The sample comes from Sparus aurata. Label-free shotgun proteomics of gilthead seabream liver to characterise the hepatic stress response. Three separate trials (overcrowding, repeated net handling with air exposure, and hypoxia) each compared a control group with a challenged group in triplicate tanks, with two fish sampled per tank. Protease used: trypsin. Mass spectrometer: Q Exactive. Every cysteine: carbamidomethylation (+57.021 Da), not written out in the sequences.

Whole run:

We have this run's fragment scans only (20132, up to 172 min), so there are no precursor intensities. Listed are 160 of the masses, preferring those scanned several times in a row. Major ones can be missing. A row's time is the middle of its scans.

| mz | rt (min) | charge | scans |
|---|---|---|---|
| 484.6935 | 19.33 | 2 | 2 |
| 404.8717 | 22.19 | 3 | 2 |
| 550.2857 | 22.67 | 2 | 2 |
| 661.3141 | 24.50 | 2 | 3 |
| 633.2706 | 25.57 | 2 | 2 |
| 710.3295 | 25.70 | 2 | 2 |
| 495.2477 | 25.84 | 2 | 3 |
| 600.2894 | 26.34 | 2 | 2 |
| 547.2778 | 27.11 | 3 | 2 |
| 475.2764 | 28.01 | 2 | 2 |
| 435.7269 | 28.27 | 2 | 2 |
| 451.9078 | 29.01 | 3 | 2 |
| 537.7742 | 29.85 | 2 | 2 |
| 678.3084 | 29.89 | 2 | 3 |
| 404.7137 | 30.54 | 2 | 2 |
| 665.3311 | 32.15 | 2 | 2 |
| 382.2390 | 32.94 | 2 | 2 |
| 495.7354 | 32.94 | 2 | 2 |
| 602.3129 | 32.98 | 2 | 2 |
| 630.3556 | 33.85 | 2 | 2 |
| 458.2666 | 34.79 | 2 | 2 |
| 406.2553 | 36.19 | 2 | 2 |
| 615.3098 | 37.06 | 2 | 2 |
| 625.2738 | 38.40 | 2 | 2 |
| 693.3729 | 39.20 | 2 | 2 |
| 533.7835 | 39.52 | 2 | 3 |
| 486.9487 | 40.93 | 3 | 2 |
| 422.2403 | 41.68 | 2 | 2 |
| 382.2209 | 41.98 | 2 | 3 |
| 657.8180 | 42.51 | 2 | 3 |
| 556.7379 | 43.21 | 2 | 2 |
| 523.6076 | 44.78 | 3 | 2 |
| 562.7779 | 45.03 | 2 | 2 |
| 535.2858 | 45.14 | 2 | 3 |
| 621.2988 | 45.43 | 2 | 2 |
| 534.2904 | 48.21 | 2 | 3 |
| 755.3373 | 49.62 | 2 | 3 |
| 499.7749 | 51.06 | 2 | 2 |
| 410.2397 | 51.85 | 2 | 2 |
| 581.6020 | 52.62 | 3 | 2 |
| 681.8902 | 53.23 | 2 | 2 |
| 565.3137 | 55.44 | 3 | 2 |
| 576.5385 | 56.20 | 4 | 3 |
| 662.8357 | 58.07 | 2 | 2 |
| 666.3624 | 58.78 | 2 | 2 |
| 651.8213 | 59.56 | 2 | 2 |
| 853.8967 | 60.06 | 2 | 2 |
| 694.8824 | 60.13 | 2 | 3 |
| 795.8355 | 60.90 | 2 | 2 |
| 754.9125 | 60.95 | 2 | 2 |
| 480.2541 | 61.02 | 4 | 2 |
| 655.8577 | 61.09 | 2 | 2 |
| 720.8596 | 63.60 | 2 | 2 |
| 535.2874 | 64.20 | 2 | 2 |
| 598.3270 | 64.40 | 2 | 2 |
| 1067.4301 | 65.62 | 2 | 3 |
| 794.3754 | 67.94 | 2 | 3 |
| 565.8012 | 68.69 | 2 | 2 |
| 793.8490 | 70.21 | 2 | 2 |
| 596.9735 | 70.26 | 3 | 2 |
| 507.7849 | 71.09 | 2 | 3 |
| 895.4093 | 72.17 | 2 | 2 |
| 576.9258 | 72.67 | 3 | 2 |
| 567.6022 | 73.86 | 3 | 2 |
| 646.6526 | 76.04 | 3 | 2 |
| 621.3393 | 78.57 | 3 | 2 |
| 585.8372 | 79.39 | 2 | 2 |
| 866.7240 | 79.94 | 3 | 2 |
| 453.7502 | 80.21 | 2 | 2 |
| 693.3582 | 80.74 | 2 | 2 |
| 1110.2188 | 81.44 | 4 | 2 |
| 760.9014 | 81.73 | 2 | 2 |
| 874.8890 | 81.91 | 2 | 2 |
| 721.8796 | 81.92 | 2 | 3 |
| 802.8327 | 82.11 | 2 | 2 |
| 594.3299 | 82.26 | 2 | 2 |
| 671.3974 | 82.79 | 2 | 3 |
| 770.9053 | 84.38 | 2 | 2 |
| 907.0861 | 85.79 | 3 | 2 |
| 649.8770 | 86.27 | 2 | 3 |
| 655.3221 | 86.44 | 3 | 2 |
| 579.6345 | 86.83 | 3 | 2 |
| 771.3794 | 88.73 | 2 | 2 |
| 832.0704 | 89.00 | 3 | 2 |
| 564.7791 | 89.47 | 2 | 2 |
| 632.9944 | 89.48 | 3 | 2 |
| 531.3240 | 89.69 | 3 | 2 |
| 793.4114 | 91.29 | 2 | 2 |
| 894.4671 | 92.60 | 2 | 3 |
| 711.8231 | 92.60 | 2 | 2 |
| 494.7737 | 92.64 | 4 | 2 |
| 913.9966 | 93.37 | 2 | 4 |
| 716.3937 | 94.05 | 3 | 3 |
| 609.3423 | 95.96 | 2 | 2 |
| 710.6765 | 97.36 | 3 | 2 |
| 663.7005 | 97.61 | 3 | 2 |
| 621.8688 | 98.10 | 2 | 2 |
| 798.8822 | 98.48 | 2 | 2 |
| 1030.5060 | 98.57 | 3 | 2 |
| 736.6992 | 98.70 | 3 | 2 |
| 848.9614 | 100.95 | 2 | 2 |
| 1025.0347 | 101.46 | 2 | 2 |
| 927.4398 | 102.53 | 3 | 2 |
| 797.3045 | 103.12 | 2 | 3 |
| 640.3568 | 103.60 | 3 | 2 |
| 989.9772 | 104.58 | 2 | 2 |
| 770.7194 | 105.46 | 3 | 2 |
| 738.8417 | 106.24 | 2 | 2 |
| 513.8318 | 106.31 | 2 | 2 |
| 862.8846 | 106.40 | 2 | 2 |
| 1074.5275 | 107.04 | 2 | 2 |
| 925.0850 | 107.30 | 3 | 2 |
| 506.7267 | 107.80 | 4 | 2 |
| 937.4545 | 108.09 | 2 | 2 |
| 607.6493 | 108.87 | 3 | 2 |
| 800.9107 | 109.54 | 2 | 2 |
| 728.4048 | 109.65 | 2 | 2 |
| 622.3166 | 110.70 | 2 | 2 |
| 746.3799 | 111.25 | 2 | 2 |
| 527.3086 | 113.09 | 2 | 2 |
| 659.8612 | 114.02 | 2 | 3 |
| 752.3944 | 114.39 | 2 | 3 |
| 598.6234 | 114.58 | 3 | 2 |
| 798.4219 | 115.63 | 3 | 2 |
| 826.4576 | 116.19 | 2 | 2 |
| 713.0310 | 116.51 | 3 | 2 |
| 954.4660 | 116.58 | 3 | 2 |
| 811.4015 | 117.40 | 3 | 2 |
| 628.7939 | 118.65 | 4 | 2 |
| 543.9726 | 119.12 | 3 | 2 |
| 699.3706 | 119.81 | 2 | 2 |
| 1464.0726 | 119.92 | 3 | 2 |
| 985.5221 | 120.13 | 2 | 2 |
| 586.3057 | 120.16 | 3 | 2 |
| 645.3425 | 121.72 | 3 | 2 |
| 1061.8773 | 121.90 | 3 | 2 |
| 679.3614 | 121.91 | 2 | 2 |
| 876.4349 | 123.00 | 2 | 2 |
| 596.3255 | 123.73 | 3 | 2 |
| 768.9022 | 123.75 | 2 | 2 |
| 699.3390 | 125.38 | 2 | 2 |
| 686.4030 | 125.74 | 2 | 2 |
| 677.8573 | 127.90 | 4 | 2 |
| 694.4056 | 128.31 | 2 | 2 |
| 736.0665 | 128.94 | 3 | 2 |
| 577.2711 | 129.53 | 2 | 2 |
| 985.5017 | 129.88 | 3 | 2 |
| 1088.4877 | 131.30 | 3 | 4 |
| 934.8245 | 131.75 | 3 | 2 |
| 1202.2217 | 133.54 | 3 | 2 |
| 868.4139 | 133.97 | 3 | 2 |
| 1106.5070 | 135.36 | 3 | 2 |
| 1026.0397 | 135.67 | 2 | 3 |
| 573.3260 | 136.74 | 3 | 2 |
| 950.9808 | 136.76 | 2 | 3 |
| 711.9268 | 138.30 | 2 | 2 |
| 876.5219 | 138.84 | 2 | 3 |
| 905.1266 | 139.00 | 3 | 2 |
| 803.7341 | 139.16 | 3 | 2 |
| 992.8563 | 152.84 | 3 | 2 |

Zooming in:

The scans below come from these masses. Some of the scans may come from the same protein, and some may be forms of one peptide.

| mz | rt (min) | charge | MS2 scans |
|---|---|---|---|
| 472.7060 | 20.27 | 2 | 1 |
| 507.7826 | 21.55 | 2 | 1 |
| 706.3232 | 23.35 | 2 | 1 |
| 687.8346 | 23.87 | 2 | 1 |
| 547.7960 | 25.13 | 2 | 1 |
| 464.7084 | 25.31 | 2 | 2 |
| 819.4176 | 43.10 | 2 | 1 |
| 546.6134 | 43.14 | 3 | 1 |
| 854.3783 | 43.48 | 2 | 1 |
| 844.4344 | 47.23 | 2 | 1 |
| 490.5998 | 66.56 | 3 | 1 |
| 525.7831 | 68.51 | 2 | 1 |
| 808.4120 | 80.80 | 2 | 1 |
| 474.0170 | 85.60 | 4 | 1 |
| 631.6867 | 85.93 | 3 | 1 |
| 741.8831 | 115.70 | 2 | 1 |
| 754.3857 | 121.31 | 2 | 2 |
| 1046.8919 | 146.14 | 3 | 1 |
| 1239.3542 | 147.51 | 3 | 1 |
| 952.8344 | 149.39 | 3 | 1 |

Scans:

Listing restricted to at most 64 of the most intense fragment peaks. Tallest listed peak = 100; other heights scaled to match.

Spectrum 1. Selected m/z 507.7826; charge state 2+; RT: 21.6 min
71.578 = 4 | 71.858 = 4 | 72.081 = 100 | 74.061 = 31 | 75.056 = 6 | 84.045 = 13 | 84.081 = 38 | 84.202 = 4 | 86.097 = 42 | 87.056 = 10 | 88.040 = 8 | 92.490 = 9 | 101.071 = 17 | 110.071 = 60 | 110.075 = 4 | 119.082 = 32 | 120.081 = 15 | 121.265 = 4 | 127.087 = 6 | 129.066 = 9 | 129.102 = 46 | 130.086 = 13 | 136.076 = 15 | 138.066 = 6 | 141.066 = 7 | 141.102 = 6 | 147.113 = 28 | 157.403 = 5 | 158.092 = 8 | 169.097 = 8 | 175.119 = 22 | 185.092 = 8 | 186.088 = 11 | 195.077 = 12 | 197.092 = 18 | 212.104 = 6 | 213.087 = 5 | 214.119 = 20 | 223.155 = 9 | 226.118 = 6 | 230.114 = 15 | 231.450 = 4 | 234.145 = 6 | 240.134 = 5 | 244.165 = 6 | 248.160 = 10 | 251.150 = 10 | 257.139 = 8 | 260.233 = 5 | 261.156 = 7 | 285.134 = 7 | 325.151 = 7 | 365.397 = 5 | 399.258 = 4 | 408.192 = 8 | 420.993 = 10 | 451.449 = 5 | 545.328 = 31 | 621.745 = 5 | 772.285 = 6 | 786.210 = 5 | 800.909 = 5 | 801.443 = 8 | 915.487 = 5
Suggested sequence: VNAGQPSITK (almost certain, 99%)
Source protein: Periostin (POSTN, A0A671WQV8)
Fragment matches:
m/z 72.08: imm. V
m/z 74.06: imm. T
m/z 84.05: imm. Q-NH3
m/z 84.08: imm. K-NH3
m/z 86.10: imm. L/I
m/z 87.06: imm. N
m/z 101.07: imm. Q
m/z 129.10: y1-H2O
m/z 130.09: y1-NH3
m/z 147.11: y1
m/z 197.09: b2-NH3
m/z 214.12: b2
m/z 248.16: y2
m/z 325.15: b4-NH3
m/z 545.33: y5
m/z 801.44: y8
m/z 915.49: y9

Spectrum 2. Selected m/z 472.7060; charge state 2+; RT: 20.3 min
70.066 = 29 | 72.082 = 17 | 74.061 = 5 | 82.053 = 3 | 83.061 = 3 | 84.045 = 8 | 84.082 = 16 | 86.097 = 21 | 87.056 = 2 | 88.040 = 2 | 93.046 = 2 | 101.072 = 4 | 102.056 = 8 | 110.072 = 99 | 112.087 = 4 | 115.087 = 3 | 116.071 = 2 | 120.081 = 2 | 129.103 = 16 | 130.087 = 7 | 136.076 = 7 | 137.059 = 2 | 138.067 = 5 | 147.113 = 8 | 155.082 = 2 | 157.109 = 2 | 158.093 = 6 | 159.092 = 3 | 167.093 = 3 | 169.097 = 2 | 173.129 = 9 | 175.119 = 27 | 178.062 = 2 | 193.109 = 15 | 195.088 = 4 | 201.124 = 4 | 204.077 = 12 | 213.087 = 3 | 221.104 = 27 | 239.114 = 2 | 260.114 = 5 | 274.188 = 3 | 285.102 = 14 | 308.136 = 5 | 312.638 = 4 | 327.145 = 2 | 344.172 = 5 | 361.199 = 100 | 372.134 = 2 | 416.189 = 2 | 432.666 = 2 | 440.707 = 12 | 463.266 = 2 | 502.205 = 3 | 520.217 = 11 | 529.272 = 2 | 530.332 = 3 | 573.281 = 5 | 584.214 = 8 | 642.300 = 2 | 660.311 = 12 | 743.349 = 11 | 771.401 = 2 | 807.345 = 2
Suggested sequence: HM[Oxidation]SPDWR (almost certain, 99%)
Source protein: Uncharacterized protein (A0A671Y5V6)
Fragment matches:
m/z 70.07: imm. P
m/z 88.04: imm. D
m/z 110.07: imm. H
m/z 112.09: imm. R-NH3
m/z 157.11: y1-H2O
m/z 158.09: y1-NH3
m/z 159.09: imm. W
m/z 175.12: y1
m/z 213.09: internal PD
m/z 221.10: b2-CH4SO
m/z 285.10: b2
m/z 308.14: b3-CH4SO
m/z 344.17: y2-NH3
m/z 361.20: y2
m/z 372.13: b3
m/z 440.71: parent-CH4SO(2+)
m/z 520.22: b5-CH4SO
m/z 573.28: y4
m/z 584.21: b5
m/z 642.30: y5-H2O
m/z 660.31: y5
m/z 743.35: y6-CH4SO
m/z 807.35: y6

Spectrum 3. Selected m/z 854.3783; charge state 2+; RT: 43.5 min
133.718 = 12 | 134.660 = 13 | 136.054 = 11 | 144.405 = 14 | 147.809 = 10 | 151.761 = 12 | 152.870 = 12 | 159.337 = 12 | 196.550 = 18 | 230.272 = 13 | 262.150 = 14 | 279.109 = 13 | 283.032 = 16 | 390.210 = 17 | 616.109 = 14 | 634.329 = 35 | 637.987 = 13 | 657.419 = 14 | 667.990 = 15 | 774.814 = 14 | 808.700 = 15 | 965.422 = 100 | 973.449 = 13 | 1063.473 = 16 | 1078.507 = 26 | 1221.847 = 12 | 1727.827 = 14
Suggested sequence: AGSDGQNIGNCPFSQR (highly likely, 90%)
Source protein: Chloride intracellular channel protein (CLIC1, A0A671WYM6)
Fragment matches:
m/z 390.21: y3
m/z 634.33: y5
m/z 965.42: y8
m/z 1078.51: y9

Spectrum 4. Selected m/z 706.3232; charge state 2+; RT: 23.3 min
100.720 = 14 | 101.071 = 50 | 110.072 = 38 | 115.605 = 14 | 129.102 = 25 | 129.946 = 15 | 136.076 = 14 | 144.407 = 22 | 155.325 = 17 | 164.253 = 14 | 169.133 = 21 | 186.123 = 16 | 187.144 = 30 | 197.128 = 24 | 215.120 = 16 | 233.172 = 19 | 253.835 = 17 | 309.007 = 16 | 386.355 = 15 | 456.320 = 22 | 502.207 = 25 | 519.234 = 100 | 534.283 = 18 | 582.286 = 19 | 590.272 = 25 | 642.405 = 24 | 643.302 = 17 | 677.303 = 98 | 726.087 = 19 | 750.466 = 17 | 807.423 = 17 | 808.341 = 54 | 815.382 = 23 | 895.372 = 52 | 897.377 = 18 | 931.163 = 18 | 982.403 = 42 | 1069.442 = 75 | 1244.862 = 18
Suggested sequence: LTQSSSMSAPCSR (highly likely, 90%)
Source protein: UTP20 small subunit processome component (UTP20, A0A671YNT6)
Fragment matches:
m/z 101.07: imm. Q
m/z 187.14: a2
m/z 197.13: b2-H2O
m/z 502.21: y4-NH3
m/z 519.23: y4
m/z 590.27: y5
m/z 677.30: y6
m/z 808.34: y7
m/z 895.37: y8
m/z 982.40: y9
m/z 1069.44: y10

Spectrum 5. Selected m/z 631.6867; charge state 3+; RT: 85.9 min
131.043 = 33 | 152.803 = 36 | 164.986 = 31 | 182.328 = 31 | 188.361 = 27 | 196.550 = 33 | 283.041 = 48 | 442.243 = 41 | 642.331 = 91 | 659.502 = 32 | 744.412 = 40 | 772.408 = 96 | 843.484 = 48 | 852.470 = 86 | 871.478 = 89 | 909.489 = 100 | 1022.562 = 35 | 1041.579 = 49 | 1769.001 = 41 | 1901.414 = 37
Suggested sequence: RPLGGSGFVLGPISHSGVR (highly likely, 90%)
Source protein: a variant or close relative of Uncharacterized protein (A0A671Y5V6)
Fragment matches:
m/z 642.33: y6
m/z 744.41: a8
m/z 772.41: b8
m/z 843.48: a9
m/z 852.47: y8
m/z 871.48: b9
m/z 909.49: y9
m/z 1041.58: b11

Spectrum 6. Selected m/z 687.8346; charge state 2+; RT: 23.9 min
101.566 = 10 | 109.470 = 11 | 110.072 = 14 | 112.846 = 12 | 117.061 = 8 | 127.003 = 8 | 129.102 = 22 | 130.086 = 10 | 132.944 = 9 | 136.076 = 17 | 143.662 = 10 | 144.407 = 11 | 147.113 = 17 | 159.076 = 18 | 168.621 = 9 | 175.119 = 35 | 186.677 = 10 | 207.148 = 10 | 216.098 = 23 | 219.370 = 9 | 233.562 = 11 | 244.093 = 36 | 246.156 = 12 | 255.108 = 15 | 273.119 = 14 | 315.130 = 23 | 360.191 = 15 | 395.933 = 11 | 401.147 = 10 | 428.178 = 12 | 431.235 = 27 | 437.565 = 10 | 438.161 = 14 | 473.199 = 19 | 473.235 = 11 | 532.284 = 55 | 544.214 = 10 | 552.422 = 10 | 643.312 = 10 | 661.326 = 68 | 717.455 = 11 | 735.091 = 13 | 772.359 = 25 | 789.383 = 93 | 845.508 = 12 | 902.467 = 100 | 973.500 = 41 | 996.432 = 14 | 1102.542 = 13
Suggested sequence: GTNEALQETGGAAR (almost certain, 99%)
Source protein: Inter-alpha-trypsin inhibitor heavy chain H3 (ITIH3, A0A671VC43)
Fragment matches:
m/z 159.08: b2
m/z 175.12: y1
m/z 216.10: internal TN
m/z 244.09: internal NE
m/z 246.16: y2
m/z 255.11: b3-H2O
m/z 273.12: b3
m/z 315.13: internal NEA
m/z 431.24: y5
m/z 473.20: b5
m/z 532.28: y6
m/z 643.31: y7-H2O
m/z 661.33: y7
m/z 772.36: y8-NH3
m/z 789.38: y8
m/z 902.47: y9
m/z 973.50: y10
m/z 1102.54: y11

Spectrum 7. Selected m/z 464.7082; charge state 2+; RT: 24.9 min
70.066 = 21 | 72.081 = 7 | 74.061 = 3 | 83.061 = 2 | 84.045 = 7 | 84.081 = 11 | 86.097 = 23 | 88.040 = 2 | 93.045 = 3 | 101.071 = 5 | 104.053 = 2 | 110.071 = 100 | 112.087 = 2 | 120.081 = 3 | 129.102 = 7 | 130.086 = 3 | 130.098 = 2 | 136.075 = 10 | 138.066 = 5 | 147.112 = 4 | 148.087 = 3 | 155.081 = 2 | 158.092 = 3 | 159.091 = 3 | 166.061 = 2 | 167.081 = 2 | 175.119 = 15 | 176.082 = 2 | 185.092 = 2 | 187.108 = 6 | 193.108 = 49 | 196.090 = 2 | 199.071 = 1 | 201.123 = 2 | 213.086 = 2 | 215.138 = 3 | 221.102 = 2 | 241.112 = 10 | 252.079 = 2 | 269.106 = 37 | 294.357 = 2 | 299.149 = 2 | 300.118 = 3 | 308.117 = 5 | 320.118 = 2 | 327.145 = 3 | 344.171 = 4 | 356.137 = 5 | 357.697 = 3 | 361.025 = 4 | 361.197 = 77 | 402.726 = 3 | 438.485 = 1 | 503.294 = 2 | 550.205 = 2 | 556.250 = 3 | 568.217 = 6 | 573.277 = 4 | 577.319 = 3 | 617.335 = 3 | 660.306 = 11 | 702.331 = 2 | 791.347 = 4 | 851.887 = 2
Compared with scan 2, the neutral mass is about 16.00 Da lighter. The peaks in common include that scan's y1, y2, y4 and y5. Shifted by that mass: scan 2's b2 to 269.11, b3 to 356.14, b5 to 568.22, y6 to 791.35.
Suggested sequence: HMSPDWR (almost certain, 99%)
Source protein: Uncharacterized protein (A0A671Y5V6)
Fragment matches:
m/z 70.07: imm. P
m/z 88.04: imm. D
m/z 104.05: imm. M
m/z 110.07: imm. H
m/z 112.09: imm. R-NH3
m/z 158.09: y1-NH3
m/z 159.09: imm. W
m/z 167.08: internal SP-H2O
m/z 175.12: y1
m/z 185.09: internal SP
m/z 213.09: internal PD
m/z 241.11: a2
m/z 269.11: b2
m/z 300.12: internal SPD
m/z 344.17: y2-NH3
m/z 356.14: b3
m/z 361.20: y2
m/z 550.21: b5-H2O
m/z 556.25: y4-NH3
m/z 568.22: b5
m/z 573.28: y4
m/z 660.31: y5
m/z 791.35: y6

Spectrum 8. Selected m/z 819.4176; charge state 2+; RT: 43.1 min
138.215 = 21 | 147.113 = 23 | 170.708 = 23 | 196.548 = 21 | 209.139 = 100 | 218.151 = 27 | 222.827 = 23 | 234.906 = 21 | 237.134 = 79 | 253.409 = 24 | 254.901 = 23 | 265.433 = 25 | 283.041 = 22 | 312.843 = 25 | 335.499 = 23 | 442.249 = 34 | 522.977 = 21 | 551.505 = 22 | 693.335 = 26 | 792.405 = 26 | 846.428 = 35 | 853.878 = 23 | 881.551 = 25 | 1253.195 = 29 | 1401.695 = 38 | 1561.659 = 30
Suggested sequence: HVGDLGNVTAGADNVAK (highly likely, 90%)
Source protein: Superoxide dismutase [Cu-Zn] (Cu-Zn-SOD, M9NZV8)
Fragment matches:
m/z 147.11: y1
m/z 209.14: a2
m/z 218.15: y2
m/z 237.13: b2
m/z 693.34: b7
m/z 792.41: b8
m/z 846.43: y9
m/z 1401.70: y15

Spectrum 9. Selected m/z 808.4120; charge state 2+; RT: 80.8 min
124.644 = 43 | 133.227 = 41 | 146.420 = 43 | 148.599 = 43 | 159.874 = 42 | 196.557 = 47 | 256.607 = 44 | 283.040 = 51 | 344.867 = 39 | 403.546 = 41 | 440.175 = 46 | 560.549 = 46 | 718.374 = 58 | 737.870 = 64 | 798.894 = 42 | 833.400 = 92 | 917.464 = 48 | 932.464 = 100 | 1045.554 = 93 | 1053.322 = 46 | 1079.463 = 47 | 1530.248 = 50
Suggested sequence: DPTSGILVN[Deamidated]GQTIGDK (highly likely, 90%)
Source protein: Inter-alpha-trypsin inhibitor heavy chain H3 (ITIH3, A0A671VC43)
Fragment matches:
m/z 440.18: b5-H2O
m/z 718.37: y7
m/z 833.40: y8
m/z 932.46: y9
m/z 1045.55: y10

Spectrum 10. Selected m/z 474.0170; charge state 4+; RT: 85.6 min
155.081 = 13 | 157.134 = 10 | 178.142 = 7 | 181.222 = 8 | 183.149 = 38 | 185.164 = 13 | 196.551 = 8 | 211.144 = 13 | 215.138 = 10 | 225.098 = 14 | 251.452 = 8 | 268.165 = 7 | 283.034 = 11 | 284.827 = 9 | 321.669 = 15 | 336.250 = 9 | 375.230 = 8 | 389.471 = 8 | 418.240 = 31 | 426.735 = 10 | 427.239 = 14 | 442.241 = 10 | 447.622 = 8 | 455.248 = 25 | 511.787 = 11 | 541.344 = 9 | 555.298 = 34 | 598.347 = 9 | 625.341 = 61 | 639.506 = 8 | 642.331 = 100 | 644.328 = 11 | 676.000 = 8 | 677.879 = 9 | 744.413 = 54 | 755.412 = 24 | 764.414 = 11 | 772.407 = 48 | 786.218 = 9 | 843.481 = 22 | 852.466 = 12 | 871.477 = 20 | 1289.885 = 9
The same neutral mass as scan 5, in a different charge state and at about the same time. Recurring here: that scan's b8, b9, y6 and y8.
Suggested sequence: RPLGGSGFVLGPISHSGVR (almost certain, 99%)
Source protein: a variant or close relative of Uncharacterized protein (A0A671Y5V6)
Fragment matches:
m/z 155.08: internal GP
m/z 183.15: internal PL-CO
m/z 211.14: internal PL
m/z 225.10: internal SH
m/z 268.17: internal PLG
m/z 284.83: y8(3+)
m/z 321.67: y6(2+)
m/z 418.24: y4
m/z 426.74: y8(2+)
m/z 427.24: b9-H2O(2+)
m/z 455.25: y9(2+)
m/z 511.79: y10(2+)
m/z 555.30: y5
m/z 625.34: b7
m/z 642.33: y6
m/z 744.41: a8
m/z 755.41: y7
m/z 772.41: b8
m/z 843.48: a9
m/z 852.47: y8
m/z 871.48: b9

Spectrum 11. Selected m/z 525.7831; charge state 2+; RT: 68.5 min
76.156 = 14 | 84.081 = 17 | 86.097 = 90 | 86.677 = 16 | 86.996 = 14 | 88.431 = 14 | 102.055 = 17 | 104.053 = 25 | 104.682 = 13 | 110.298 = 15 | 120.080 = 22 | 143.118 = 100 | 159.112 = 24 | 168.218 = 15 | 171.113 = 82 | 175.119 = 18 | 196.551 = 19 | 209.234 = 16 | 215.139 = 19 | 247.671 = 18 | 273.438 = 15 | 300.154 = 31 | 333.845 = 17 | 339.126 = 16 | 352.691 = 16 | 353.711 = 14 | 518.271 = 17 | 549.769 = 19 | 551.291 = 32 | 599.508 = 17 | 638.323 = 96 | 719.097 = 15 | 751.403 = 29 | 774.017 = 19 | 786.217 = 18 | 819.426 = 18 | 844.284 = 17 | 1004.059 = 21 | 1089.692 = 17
Suggested sequence: GLEISGTFAR (almost certain, 99%)
Source protein: AP complex subunit beta (AP1B1, A0A671V489)
Fragment matches:
m/z 86.10: imm. L/I
m/z 102.06: imm. E
m/z 120.08: imm. F
m/z 143.12: a2
m/z 171.11: b2
m/z 175.12: y1
m/z 300.15: b3
m/z 551.29: y5
m/z 638.32: y6
m/z 751.40: y7

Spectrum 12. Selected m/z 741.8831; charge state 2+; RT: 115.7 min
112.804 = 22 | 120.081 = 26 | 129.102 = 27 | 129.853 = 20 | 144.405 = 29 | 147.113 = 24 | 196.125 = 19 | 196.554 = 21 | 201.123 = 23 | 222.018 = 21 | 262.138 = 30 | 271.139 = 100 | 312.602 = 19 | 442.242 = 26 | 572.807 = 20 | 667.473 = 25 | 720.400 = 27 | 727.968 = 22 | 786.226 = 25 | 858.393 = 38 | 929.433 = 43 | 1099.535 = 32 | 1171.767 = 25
Suggested sequence: VGNLGLATSFFNDK (highly likely, 90%)
Source protein: RNA helicase (LOC115587515, A0A671TVN7)
Fragment matches:
m/z 120.08: imm. F
m/z 129.10: a2
m/z 147.11: y1
m/z 262.14: y2
m/z 271.14: b3
m/z 858.39: y7
m/z 929.43: y8
m/z 1099.54: y10

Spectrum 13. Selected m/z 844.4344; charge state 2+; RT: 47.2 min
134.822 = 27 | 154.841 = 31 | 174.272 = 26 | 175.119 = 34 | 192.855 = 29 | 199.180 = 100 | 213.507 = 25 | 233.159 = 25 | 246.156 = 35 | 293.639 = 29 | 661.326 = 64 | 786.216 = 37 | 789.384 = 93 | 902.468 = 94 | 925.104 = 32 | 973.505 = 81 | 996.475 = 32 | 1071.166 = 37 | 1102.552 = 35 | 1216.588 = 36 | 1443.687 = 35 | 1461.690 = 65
Compared with scan 6, the neutral mass is about 313.20 Da heavier. Recurring here: that scan's y1, y2, y7, y8, y9, y10 and y11.
Suggested sequence: IISGTNEALQETGGAAR (almost certain, 99%)
Source protein: Inter-alpha-trypsin inhibitor heavy chain H3 (ITIH3, A0A671VC43)
Fragment matches:
m/z 175.12: y1
m/z 199.18: a2
m/z 246.16: y2
m/z 661.33: y7
m/z 789.38: y8
m/z 902.47: y9
m/z 973.51: y10
m/z 1102.55: y11
m/z 1216.59: y12
m/z 1443.69: y15-H2O
m/z 1461.69: y15

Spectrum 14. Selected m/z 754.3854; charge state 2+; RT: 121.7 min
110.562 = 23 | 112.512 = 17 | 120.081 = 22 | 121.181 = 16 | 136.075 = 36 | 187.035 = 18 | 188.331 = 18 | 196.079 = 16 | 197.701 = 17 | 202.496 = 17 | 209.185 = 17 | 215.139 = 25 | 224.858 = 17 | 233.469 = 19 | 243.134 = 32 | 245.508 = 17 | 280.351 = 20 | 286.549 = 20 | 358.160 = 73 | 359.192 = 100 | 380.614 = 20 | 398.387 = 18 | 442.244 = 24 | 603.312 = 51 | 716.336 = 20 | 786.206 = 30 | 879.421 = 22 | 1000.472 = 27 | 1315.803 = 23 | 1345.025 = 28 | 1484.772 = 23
Suggested sequence: LEDLYSAIPFPDK (highly likely, 90%)
Source protein: Zgc:162396 (zgc:162396, A0A671VYS5)
Fragment matches:
m/z 120.08: imm. F
m/z 136.08: imm. Y
m/z 215.14: a2
m/z 243.13: b2
m/z 358.16: b3
m/z 359.19: y3
m/z 603.31: y5

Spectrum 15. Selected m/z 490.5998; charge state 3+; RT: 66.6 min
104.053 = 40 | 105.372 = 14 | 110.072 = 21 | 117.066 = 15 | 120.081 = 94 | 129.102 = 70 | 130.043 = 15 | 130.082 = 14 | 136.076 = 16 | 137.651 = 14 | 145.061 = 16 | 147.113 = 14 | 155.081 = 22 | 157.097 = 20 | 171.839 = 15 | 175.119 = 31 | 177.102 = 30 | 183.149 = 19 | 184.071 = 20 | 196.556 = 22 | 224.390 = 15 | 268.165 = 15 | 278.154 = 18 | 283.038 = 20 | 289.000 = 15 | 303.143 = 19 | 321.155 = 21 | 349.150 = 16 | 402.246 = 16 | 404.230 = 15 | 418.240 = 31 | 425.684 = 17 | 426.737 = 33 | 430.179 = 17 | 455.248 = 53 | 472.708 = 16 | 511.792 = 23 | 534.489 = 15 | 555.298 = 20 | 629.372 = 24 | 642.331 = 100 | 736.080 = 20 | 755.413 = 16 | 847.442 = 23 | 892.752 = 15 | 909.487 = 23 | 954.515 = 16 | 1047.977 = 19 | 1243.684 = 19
Compared with scan 5, the neutral mass is about 423.26 Da lighter. The peaks in common include scan 5's y6 and y9. Shifted by that mass: scan 5's b8 to 349.15 (b4 here).
Suggested sequence: GSGFVLGPISHSGVR (almost certain, 99%)
Source protein: a variant or close relative of Uncharacterized protein (A0A671Y5V6)
Fragment matches:
m/z 110.07: imm. H
m/z 117.07: a2
m/z 120.08: imm. F
m/z 129.10: internal GV-CO
m/z 145.06: b2
m/z 155.08: internal GP
m/z 157.10: internal GV
m/z 175.12: y1
m/z 184.07: b3-H2O
m/z 268.17: internal LGP
m/z 278.15: y5(2+)
m/z 321.16: a4
m/z 349.15: b4
m/z 418.24: y4
m/z 426.74: y8(2+)
m/z 455.25: y9(2+)
m/z 511.79: y10(2+)
m/z 555.30: y5
m/z 642.33: y6
m/z 755.41: y7
m/z 909.49: y9

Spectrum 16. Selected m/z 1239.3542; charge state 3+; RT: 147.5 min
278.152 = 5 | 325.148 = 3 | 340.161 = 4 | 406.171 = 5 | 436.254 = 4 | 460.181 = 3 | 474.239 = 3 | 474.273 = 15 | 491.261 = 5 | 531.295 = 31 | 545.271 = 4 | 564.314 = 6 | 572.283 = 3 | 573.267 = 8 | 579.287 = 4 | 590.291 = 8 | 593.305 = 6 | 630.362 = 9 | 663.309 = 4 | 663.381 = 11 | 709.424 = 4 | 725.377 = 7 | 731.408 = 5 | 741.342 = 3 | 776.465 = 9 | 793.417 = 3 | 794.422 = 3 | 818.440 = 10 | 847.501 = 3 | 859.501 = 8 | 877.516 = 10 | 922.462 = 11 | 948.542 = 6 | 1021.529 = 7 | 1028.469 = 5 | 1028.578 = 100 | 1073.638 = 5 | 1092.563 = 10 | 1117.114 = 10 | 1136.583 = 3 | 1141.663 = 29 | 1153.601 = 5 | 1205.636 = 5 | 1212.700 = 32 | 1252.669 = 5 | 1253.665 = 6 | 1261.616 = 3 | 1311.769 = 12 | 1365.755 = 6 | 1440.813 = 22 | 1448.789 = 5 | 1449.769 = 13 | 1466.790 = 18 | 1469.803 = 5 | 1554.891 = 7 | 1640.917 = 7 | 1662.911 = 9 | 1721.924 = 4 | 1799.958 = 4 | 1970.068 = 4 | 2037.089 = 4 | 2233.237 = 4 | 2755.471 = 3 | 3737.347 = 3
Suggested sequence: NSFGLAPAGPLQVLTP[Oxidation]VGPNQSIEVALPLSTVGPVMK picked at isotope +1 (about even, 55%); NSFGLAPAGPLQVLTPVGP[Oxidation]NQSIEVALPLSTVGPVMK picked at isotope +1 (less likely, 35%)
Positional isomers that this scan does not fully resolve.
Source protein: AP complex subunit beta (AP1B1, A0A671V489)
Fragment matches for the leading candidate:
m/z 278.15: y2
m/z 340.16: internal PNQ
m/z 406.17: b4
m/z 436.25: internal PAGPL
m/z 474.27: y4
m/z 531.30: y5
m/z 564.31: internal PAGPLQ
m/z 572.28: b6-H2O
m/z 573.27: b6-NH3
m/z 590.29: b6
m/z 630.36: y6
m/z 731.41: y7
m/z 818.44: y8
m/z 1028.58: y10
m/z 1136.58: b12-NH3
m/z 1141.66: y11
m/z 1153.60: b12
m/z 1212.70: y12
m/z 1252.67: b13
m/z 1253.67: b13 iso1
m/z 1311.77: y13
m/z 1365.76: b14
m/z 1440.81: y14
m/z 1448.79: b15-H2O
m/z 1449.77: b15-NH3
m/z 1466.79: b15
m/z 1640.92: y16
m/z 2037.09: y20

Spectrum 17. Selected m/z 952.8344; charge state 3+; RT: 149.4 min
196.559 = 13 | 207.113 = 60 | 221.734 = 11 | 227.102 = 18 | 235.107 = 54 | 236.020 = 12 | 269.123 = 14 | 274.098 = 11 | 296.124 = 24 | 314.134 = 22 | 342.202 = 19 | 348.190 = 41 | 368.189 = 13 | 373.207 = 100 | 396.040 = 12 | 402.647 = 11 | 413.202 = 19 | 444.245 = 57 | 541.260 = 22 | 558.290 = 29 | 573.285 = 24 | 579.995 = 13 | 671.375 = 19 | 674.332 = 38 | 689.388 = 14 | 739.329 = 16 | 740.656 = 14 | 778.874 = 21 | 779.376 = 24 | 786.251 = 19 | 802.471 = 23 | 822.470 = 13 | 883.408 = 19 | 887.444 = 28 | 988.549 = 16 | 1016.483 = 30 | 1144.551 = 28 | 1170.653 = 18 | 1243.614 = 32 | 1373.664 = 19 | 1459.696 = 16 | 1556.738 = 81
Suggested sequence: SFLLDLLNATVIPSEVQENVTEAPEK (almost certain, 99%)
Source protein: RNA helicase (LOC115587515, A0A671TVN7)
Fragment matches:
m/z 207.11: a2
m/z 227.10: internal PE
m/z 235.11: b2
m/z 296.12: internal PSE-H2O
m/z 314.13: internal PSE
m/z 342.20: internal LLD
m/z 348.19: b3
m/z 373.21: y3
m/z 413.20: internal PSEV
m/z 444.25: y4
m/z 541.26: internal PSEVQ
m/z 558.29: b5-H2O
m/z 573.29: y5
m/z 671.38: b6-H2O
m/z 674.33: y6
m/z 689.39: b6
m/z 778.87: y14(2+)
m/z 779.38: y14(2+) iso1
m/z 802.47: b7
m/z 887.44: y8
m/z 1016.48: y9
m/z 1144.55: y10
m/z 1243.61: y11
m/z 1459.70: y13
m/z 1556.74: y14

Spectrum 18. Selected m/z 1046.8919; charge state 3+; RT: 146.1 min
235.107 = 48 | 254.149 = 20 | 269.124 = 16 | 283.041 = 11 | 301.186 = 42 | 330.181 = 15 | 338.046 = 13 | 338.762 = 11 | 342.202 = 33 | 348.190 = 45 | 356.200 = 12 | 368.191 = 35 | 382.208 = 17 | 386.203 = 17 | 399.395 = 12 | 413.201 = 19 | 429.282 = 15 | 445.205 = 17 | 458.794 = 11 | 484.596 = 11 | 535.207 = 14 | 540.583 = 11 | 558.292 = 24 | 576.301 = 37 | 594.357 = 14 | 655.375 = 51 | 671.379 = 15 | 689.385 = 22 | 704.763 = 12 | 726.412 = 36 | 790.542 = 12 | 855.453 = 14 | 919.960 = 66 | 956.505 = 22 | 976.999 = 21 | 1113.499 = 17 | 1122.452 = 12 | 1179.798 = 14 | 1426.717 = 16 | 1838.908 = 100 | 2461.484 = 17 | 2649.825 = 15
Relative to scan 17, this peptide measures about 282.17 Da heavier. Recurring here: scan 17's b2, b3 and b6. Shifted by that mass: scan 17's y3 to 655.38 (y6 here), y4 to 726.41 (y7 here), y5 to 855.45 (y8 here), y6 to 956.51 (y9 here), y10 to 1426.72 (y13 here).
Suggested sequence: SFLLDLLNATVIPSEVQENVTEAPEKPGK (highly likely, 90%)
Source protein: RNA helicase (LOC115587515, A0A671TVN7)
Fragment matches:
m/z 235.11: b2
m/z 301.19: y3
m/z 330.18: b3-H2O
m/z 342.20: internal LLD
m/z 348.19: b3
m/z 386.20: internal NATV
m/z 413.20: internal PSEV
m/z 429.28: y4
m/z 558.29: b5-H2O
m/z 576.30: b5
m/z 655.38: y6
m/z 671.38: b6-H2O
m/z 689.39: b6
m/z 726.41: y7
m/z 855.45: y8
m/z 919.96: y17(2+)
m/z 956.51: y9
m/z 1426.72: y13
m/z 1838.91: y17

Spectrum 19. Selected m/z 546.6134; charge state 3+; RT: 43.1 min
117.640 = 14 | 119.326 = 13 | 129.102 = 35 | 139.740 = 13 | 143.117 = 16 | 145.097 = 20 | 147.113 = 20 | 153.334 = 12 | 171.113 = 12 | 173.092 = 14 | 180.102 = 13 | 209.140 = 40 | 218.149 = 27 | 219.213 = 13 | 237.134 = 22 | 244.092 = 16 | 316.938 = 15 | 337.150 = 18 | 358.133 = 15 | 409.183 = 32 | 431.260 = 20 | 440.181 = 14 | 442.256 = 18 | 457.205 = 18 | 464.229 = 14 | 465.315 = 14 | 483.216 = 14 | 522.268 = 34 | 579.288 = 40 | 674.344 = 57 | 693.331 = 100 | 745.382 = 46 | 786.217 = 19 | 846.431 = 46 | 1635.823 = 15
Same neutral mass as scan 8, at another charge and at about the same time. Recurring here: that scan's b2, b7, y1, y2 and y9.
Suggested sequence: HVGDLGNVTAGADNVAK (almost certain, 99%)
Source protein: Superoxide dismutase [Cu-Zn] (Cu-Zn-SOD, M9NZV8)
Fragment matches:
m/z 129.10: y1-H2O
m/z 143.12: internal LG-CO
m/z 145.10: internal TA-CO
m/z 147.11: y1
m/z 171.11: internal LG
m/z 173.09: internal TA
m/z 209.14: a2
m/z 218.15: y2
m/z 237.13: b2
m/z 244.09: internal GAD
m/z 358.13: internal GADN
m/z 409.18: b4
m/z 431.26: y4
m/z 522.27: b5
m/z 579.29: b6
m/z 674.34: y7
m/z 693.33: b7
m/z 745.38: y8
m/z 846.43: y9

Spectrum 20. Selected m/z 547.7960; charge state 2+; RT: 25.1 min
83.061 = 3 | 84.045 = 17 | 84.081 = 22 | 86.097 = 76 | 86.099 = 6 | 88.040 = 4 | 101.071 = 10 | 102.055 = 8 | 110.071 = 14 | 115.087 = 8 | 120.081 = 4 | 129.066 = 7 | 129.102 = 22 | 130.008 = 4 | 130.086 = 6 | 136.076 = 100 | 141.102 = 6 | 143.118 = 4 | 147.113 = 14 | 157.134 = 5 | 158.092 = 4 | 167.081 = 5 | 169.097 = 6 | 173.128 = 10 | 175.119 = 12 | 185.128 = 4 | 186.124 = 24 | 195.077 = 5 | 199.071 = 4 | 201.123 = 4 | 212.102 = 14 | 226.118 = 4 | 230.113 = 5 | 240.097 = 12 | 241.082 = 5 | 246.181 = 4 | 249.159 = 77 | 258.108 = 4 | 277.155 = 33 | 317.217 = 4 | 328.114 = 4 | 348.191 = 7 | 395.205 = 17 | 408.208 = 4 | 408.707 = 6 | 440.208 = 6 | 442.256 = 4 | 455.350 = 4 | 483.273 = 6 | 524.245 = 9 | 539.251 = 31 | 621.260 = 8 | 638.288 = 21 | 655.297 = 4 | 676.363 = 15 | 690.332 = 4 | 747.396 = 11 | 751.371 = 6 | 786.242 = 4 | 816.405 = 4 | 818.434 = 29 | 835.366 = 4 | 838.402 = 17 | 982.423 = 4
Suggested sequence: YLAAGTSNAVK (almost certain, 99%)
Source protein: Rab-like protein 3 (RABL3, A0A671XVB4)
Fragment matches:
m/z 84.08: imm. K-NH3
m/z 86.10: imm. L/I
m/z 101.07: internal AG-CO
m/z 129.07: internal AG
m/z 129.10: y1-H2O
m/z 130.09: y1-NH3
m/z 136.08: imm. Y
m/z 147.11: y1
m/z 157.13: internal LA-CO
m/z 185.13: internal LA
m/z 212.10: internal AGT-H2O
m/z 230.11: internal AGT
m/z 246.18: y2
m/z 249.16: a2
m/z 277.16: b2
m/z 317.22: y3
m/z 348.19: b3
m/z 676.36: y7
m/z 747.40: y8
m/z 818.43: y9

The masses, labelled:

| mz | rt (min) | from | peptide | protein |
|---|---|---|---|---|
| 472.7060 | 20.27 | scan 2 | HM[Oxidation]SPDWR | Uncharacterized protein (A0A671Y5V6) |
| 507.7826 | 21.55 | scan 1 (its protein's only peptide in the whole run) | VNAGQPSITK | POSTN (rests on one peptide) |
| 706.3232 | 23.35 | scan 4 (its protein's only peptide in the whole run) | LTQSSSMSAPCSR | UTP20 (rests on one peptide) |
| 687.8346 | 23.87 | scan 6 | GTNEALQETGGAAR | ITIH3 |
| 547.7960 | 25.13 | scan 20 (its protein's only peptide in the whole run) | YLAAGTSNAVK | RABL3 (rests on one peptide) |
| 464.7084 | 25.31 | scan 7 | HMSPDWR | Uncharacterized protein (A0A671Y5V6) |
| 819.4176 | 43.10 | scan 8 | HVGDLGNVTAGADNVAK | Cu-Zn-SOD |
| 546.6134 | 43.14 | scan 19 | HVGDLGNVTAGADNVAK | Cu-Zn-SOD |
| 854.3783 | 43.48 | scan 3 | AGSDGQNIGNCPFSQR | CLIC1 |
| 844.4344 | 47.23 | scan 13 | IISGTNEALQETGGAAR | ITIH3 |
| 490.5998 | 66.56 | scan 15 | GSGFVLGPISHSGVR | a variant or close relative of Uncharacterized protein (A0A671Y5V6) |
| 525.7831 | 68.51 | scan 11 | GLEISGTFAR | AP1B1 |
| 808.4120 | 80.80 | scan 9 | DPTSGILVN[Deamidated]GQTIGDK | ITIH3 |
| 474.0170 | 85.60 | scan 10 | RPLGGSGFVLGPISHSGVR | a variant or close relative of Uncharacterized protein (A0A671Y5V6) |
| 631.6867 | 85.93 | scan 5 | RPLGGSGFVLGPISHSGVR | a variant or close relative of Uncharacterized protein (A0A671Y5V6) |
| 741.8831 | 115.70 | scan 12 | VGNLGLATSFFNDK | RNA helicase (A0A671TVN7) |
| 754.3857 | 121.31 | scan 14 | LEDLYSAIPFPDK | Zgc:162396 (A0A671VYS5) |
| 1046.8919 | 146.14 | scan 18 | SFLLDLLNATVIPSEVQENVTEAPEKPGK | RNA helicase (A0A671TVN7) |
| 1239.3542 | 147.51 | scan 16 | NSFGLAPAGPLQVLTP[Oxidation]VGPNQSIEVALPLSTVGPVMK picked at isotope +1 (site uncertain) | AP1B1 |
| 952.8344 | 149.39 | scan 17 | SFLLDLLNATVIPSEVQENVTEAPEK | RNA helicase (A0A671TVN7) |

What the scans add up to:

- Scans 2, 5, 7, 10 and 15: 3 peptides of Uncharacterized protein (A0A671Y5V6) or of its close relatives.
- Scans 6, 9 and 13: 3 peptides of Inter-alpha-trypsin inhibitor heavy chain H3 (ITIH3, A0A671VC43). These scans cover residues 29-45 and 685-700 of its 886 residues.
- Scans 11 and 16: 2 peptides of AP complex subunit beta (AP1B1, A0A671V489). These scans cover residues 787-796 and 825-861 of its 1002 residues.
- Scans 12, 17 and 18: 3 peptides of RNA helicase (LOC115587515, A0A671TVN7). These scans cover residues 492-520 and 615-628 of its 738 residues.